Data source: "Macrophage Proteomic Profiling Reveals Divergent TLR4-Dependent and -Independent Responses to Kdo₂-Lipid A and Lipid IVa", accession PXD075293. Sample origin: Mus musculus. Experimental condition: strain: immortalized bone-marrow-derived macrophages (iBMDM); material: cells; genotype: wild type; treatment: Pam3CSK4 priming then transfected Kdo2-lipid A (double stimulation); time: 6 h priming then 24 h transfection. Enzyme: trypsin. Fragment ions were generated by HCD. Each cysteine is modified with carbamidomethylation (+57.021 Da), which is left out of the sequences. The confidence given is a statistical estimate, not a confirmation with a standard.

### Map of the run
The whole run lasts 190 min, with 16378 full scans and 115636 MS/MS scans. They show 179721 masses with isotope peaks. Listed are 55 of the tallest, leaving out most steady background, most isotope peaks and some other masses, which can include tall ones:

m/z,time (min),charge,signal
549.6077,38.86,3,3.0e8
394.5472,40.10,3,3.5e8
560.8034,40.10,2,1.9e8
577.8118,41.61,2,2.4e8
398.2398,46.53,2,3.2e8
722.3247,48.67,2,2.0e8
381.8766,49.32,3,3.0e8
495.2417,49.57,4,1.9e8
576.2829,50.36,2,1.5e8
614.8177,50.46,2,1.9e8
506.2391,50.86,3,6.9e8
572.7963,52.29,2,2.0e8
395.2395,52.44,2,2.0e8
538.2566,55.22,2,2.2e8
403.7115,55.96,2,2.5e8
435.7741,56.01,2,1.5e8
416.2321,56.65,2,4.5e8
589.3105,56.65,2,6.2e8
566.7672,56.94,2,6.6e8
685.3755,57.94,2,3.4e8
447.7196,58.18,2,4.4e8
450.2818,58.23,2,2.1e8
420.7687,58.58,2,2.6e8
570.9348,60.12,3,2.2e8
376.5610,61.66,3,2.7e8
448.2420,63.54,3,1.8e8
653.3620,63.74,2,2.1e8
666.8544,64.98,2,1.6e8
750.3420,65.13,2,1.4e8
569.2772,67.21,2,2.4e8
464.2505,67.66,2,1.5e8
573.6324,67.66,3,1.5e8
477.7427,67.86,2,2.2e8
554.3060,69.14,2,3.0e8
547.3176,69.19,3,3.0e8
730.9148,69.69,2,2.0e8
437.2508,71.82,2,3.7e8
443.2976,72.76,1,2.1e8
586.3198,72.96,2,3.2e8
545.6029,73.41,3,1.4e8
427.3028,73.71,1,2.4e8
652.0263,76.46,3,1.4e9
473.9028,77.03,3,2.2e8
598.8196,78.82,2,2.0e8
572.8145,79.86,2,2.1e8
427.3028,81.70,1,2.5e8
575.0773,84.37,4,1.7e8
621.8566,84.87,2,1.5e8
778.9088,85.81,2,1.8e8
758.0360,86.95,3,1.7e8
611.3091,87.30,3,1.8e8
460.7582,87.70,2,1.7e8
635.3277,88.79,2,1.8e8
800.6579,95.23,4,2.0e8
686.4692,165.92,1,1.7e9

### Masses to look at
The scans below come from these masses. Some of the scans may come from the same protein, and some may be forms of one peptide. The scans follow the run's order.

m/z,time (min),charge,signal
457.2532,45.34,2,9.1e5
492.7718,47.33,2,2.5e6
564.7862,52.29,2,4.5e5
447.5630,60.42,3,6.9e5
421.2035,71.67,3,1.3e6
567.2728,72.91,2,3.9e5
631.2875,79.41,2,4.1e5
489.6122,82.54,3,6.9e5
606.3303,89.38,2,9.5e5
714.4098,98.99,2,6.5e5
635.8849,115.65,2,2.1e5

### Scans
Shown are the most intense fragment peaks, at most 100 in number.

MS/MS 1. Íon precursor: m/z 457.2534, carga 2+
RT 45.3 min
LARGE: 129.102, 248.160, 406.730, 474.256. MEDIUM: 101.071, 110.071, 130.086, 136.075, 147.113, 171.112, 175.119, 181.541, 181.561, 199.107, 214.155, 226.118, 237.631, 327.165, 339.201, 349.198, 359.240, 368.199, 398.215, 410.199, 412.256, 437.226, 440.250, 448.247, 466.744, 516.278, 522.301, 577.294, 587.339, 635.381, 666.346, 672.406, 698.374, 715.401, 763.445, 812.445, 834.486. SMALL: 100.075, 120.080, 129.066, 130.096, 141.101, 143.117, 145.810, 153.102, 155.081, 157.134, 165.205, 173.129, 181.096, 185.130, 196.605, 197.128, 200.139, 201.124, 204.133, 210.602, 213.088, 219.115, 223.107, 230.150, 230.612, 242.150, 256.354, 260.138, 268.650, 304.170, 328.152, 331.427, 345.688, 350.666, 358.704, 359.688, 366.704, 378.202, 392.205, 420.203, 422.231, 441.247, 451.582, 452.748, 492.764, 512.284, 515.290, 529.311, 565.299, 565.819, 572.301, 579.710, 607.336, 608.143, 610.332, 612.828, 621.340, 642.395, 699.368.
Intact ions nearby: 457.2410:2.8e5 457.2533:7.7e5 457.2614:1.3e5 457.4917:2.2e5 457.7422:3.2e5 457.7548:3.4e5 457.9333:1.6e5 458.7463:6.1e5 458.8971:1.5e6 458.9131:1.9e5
Ranked matches:
- TPQIPETK - 99%
Fragment ions:
147.11 → y1
248.16 → y2
474.26 → y4
237.63 → y4 2+
587.34 → y5
715.40 → y6
812.45 → y7
406.73 → y7 2+
199.11 → b2
327.17 → b3
440.25 → b4
666.35 → b6
129.10 → y1-H2O
130.09 → y1-NH3
230.15 → y2-H2O
698.37 → y6-NH3
349.20 → y6-H2O 2+
398.22 → y7-NH3 2+
181.10 → b2-H2O
171.11 → a2
412.26 → a4
448.25 → p-H2O 2+
214.16 → int QI-CO
226.12 → int PQ
242.15 → int QI
328.15 → int PET
339.20 → int PQI
565.30 → int PQIPE
101.07 → imm Q

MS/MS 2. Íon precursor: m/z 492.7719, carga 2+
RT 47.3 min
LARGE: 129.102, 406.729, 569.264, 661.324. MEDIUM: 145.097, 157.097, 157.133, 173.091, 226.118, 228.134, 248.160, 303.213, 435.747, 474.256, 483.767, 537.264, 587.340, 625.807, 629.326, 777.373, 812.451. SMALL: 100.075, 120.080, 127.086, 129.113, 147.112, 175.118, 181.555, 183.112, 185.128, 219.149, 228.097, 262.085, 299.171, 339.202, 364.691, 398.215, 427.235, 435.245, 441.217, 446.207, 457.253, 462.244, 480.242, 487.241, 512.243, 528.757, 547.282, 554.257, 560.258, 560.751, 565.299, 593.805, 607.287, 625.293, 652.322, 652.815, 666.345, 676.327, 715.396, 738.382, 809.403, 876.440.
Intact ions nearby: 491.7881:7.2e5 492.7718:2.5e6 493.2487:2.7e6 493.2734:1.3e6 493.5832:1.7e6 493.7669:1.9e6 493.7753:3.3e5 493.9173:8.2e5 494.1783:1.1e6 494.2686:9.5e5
Against scan 1, this peptide measures about 71.04 Da heavier. Recurring here: scan 1's y1, y2, y4, y5, y6, y7 and y7 2+.
Ranked matches:
- ATPQIPETK - 99%
Fragment ions:
147.11 → y1
248.16 → y2
474.26 → y4
587.34 → y5
715.40 → y6
812.45 → y7
406.73 → y7 2+
457.25 → y8 2+
173.09 → b2
129.10 → y1-H2O
398.22 → y7-NH3 2+
145.10 → a2
483.77 → p-H2O 2+
226.12 → int PQ
339.20 → int PQI
565.30 → int PQIPE
666.35 → int PQIPET
Probably mixed in: GVAINM[Oxidation]VTEEDKR (3+), giving b2 157.10, y1 175.12, b3 228.13, y2 303.21, y4 547.28, y5 676.33, y6 777.37, y7 876.44

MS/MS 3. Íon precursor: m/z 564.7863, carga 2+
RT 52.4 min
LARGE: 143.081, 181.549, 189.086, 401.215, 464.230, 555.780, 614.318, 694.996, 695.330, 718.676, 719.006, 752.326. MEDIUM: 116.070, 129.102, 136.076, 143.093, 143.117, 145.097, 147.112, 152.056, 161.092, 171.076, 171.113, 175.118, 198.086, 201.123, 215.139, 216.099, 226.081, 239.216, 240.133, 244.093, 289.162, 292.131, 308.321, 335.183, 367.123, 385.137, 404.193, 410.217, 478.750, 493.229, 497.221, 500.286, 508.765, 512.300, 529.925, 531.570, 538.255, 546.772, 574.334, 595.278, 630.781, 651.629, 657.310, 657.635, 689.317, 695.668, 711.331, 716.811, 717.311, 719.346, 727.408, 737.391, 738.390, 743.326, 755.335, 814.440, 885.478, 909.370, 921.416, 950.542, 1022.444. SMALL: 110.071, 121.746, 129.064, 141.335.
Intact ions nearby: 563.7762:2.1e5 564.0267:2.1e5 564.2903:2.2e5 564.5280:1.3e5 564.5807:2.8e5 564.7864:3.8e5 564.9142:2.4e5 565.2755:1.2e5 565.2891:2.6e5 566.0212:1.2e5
Ranked matches:
- QDASLNVPER - 99%
Fragment ions:
175.12 → y1
401.22 → y3
500.29 → y4
727.41 → y6
814.44 → y7
885.48 → y8
244.09 → b2
226.08 → b2-H2O
385.14 → b4-NH3
711.33 → b7-NH3
216.10 → a2
555.78 → p-H2O 2+

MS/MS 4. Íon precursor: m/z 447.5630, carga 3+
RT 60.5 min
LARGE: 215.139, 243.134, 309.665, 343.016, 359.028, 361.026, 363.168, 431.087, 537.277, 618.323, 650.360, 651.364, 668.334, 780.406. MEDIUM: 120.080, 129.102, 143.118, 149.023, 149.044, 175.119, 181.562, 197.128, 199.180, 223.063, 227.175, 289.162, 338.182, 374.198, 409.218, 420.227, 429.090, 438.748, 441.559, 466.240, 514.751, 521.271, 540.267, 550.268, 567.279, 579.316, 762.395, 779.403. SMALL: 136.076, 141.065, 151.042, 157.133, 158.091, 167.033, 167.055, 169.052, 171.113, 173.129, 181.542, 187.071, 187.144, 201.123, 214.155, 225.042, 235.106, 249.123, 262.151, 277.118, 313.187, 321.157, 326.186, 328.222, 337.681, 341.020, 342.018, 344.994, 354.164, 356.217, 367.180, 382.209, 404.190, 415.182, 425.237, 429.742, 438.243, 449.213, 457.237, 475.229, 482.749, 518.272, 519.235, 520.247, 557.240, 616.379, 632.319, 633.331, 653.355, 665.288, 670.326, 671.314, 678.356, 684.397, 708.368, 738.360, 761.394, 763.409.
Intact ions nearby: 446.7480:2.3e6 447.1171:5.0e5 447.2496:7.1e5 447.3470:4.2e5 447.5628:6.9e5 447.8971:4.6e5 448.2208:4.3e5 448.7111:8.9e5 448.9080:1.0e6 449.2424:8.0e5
Ranked matches:
- QLADM[Oxidation]LLNHNR - 75%
- another sequence or form - 25%
Fragment ions:
175.12 → y1
289.16 → y2
540.27 → y4
457.24 → y7 2+
514.75 → y8 2+
550.27 → y9 2+
367.18 → y9 3+
313.19 → b3
158.09 → y1-NH3
425.24 → y7-CH4SO 2+
482.75 → y8-CH4SO 2+
518.27 → y9-CH4SO 2+
557.24 → b5-H2O
670.33 → b6-H2O
214.16 → a2
441.56 → p-H2O 3+

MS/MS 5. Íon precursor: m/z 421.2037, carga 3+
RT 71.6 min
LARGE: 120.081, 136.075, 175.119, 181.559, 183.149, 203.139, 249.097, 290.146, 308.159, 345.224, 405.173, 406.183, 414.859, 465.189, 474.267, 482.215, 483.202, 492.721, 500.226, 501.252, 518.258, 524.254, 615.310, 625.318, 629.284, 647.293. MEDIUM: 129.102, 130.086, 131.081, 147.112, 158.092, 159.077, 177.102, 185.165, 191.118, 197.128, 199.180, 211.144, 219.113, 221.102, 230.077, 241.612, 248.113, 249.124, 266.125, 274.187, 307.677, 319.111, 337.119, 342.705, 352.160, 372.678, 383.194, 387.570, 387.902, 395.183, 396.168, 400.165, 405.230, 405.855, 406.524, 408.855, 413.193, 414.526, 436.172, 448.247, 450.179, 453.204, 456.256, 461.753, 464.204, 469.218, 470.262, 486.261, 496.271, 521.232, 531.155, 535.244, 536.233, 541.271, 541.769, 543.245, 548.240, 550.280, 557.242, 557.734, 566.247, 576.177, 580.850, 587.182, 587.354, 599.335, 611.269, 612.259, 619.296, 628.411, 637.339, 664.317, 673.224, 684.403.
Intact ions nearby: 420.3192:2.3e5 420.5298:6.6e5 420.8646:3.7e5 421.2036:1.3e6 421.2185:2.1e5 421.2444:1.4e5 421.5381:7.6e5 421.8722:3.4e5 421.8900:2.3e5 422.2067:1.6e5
Ranked matches:
- QHFSFPLDDR - 99%
Fragment ions:
175.12 → y1
290.15 → y2
405.17 → y3
518.26 → y4
615.31 → y5
308.16 → y5 2+
266.13 → b2
413.19 → b3
500.23 → b4
647.29 → b5
372.68 → b6 2+
158.09 → y1-NH3
248.11 → b2-H2O
249.10 → b2-NH3
395.18 → b3-H2O
396.17 → b3-NH3
482.22 → b4-H2O
483.20 → b4-NH3
241.61 → b4-H2O 2+
629.28 → b5-H2O
535.24 → b9-H2O 2+
619.30 → a5
183.15 → int PL-CO
211.14 → int PL
120.08 → imm F

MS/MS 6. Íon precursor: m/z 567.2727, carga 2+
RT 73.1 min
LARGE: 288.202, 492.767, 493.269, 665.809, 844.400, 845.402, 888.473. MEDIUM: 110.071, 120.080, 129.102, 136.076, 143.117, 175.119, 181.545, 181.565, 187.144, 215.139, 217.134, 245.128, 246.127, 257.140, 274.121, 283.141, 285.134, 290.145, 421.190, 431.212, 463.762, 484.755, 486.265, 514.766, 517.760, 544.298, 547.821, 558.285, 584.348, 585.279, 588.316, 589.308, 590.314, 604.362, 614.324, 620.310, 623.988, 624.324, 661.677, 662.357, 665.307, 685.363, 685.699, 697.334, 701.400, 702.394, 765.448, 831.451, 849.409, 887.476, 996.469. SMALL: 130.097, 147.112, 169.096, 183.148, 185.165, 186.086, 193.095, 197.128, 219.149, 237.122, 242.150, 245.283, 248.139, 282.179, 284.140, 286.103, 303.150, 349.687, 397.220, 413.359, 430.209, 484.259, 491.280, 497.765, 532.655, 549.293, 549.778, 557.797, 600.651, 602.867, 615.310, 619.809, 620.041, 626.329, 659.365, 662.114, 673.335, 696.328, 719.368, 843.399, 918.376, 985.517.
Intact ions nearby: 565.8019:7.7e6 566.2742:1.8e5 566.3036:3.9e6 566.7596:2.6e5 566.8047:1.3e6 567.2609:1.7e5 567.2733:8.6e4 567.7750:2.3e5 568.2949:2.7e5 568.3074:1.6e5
Ranked matches:
- HFSFPLDDR - 45%
- another sequence or form - 55%
Fragment ions:
175.12 → y1
290.15 → y2
615.31 → y5
849.41 → y7
996.47 → y8
285.13 → b2
844.40 → b7
257.14 → a2
110.07 → imm H
120.08 → imm F

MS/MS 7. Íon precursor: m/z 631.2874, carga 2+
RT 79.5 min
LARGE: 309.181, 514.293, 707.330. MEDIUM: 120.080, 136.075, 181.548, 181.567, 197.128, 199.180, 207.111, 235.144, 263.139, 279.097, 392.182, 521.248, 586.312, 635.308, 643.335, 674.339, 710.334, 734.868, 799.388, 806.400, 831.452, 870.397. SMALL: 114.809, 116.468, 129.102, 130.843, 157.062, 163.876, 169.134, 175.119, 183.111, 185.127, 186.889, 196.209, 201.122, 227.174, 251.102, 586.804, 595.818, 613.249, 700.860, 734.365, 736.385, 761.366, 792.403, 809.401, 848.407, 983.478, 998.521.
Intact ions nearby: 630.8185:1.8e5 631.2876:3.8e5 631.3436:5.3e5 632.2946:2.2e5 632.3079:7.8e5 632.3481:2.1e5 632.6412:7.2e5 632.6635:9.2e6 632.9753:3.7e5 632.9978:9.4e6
Ranked matches:
- YDLYWQAM[Oxidation]R - 98%
Fragment ions:
175.12 → y1
521.25 → y4
707.33 → y5
870.40 → y6
983.48 → y7
279.10 → b2
392.18 → b3
643.34 → y5-CH4SO
806.40 → y6-CH4SO
251.10 → a2
136.08 → imm Y

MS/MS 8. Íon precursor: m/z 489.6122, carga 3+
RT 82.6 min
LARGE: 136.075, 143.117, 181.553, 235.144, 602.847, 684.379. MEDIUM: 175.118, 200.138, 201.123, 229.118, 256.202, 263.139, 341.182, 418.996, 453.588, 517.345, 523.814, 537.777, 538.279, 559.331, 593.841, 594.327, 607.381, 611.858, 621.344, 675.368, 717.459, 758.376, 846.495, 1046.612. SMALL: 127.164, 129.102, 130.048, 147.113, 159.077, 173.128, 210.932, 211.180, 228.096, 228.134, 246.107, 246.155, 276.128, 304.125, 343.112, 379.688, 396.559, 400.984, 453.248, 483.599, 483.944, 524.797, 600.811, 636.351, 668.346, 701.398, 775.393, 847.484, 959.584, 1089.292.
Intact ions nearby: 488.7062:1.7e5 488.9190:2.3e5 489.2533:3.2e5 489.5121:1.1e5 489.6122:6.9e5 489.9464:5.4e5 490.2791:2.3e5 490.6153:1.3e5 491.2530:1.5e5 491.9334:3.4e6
Ranked matches:
- VYSASLESLLTKR - 99%
Fragment ions:
175.12 → y1
517.35 → y4
717.46 → y6
846.50 → y7
959.58 → y8
1046.61 → y9
523.81 → y9 2+
559.33 → y10 2+
602.85 → y11 2+
684.38 → y12 2+
263.14 → b2
593.84 → y11-H2O 2+
675.37 → y12-H2O 2+
235.14 → a2
159.08 → int SA
173.13 → int SL-CO
201.12 → int SL
228.10 → int SAS-H2O
246.11 → int SAS
136.08 → imm Y

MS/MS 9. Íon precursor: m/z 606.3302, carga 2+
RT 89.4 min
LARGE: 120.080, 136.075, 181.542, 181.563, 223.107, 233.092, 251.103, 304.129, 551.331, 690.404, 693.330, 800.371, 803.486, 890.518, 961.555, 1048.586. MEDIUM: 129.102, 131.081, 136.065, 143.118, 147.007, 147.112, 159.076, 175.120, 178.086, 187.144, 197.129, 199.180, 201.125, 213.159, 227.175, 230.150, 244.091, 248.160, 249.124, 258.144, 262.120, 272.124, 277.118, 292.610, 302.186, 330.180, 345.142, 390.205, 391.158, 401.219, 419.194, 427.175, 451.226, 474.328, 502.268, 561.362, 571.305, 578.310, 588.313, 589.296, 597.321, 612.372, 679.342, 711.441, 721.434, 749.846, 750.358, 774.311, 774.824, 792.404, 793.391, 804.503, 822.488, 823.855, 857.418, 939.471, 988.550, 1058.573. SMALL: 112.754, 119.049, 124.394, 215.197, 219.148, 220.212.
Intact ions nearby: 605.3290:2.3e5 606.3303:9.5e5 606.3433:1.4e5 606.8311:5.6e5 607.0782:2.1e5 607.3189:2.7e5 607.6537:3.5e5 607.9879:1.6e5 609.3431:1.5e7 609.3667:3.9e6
Ranked matches:
- YSASLESLLTK - 99%
Fragment ions:
147.11 → y1
248.16 → y2
474.33 → y4
561.36 → y5
690.40 → y6
803.49 → y7
890.52 → y8
961.56 → y9
1048.59 → y10
251.10 → b2
129.10 → y1-H2O
230.15 → y2-H2O
233.09 → b2-H2O
304.13 → b3-H2O
391.16 → b4-H2O
223.11 → a2
597.32 → p-H2O 2+
131.08 → int SA-CO
159.08 → int SA
199.18 → int LL-CO
201.13 → int SL
227.18 → int LL
136.08 → imm Y

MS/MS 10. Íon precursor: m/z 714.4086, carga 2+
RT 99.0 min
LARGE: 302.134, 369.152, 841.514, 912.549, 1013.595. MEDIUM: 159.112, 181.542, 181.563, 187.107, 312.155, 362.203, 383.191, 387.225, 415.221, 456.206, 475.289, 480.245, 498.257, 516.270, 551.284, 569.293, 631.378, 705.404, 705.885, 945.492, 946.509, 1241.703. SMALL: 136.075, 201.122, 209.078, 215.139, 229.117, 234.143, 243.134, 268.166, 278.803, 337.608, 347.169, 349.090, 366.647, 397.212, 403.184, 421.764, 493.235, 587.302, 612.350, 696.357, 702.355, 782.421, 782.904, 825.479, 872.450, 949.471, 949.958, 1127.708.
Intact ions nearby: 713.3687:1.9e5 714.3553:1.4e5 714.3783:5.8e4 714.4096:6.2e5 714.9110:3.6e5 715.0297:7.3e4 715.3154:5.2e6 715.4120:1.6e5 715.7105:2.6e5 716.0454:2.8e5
Ranked matches:
- SVDLTAPLGVLQSK - 99%
Fragment ions:
234.14 → y2
362.20 → y3
475.29 → y4
631.38 → y6
841.51 → y8
912.55 → y9
1013.60 → y10
1241.70 → y12
187.11 → b2
302.13 → b3
415.22 → b4
516.27 → b5
587.30 → b6
612.35 → y12-H2O 2+
397.21 → b4-H2O
498.26 → b5-H2O
569.29 → b6-H2O
159.11 → a2
387.23 → a4
705.40 → p-H2O 2+
705.89 → p-NH3 2+
201.12 → int DL-CO
215.14 → int LT
229.12 → int DL
268.17 → int PLG

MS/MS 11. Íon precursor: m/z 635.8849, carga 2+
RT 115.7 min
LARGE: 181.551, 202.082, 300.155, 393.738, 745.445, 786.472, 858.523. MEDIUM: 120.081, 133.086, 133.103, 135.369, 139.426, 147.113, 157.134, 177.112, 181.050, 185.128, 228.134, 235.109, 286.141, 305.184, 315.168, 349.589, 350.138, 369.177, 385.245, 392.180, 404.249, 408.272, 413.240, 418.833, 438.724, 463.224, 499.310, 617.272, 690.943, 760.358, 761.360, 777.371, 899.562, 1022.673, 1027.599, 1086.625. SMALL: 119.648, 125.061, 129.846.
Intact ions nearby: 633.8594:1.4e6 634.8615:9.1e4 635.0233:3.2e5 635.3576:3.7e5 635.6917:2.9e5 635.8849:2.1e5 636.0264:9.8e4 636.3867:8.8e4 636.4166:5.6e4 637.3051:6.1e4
Ranked matches: unknown

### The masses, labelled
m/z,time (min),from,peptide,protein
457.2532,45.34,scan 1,TPQIPETK,Mybbp1a
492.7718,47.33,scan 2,ATPQIPETK,Mybbp1a
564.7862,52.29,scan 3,QDASLNVPER,Mybbp1a
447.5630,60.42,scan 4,QLADM[Oxidation]LLNHNR (uncertain),"Mybbp1a, if the peptide is right"
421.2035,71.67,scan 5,QHFSFPLDDR,Mybbp1a
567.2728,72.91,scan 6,HFSFPLDDR (only a guess),"Mybbp1a, if the peptide is right"
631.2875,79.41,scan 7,YDLYWQAM[Oxidation]R,Mybbp1a
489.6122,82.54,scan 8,VYSASLESLLTKR,Mybbp1a
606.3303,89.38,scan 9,YSASLESLLTK,Mybbp1a
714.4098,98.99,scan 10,SVDLTAPLGVLQSK,Mybbp1a
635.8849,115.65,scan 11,unknown,-

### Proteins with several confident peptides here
- Scans 1, 2, 3, 5, 7, 8, 9 and 10: 8 peptides of Myb-binding protein 1A (Mybbp1a, Q7TPV4). These scans cover residues 432-441, 488-506, 972-984, 1099-1112 and 1133-1141 of its 1344 residues. Scans 4 and 6 may belong here too.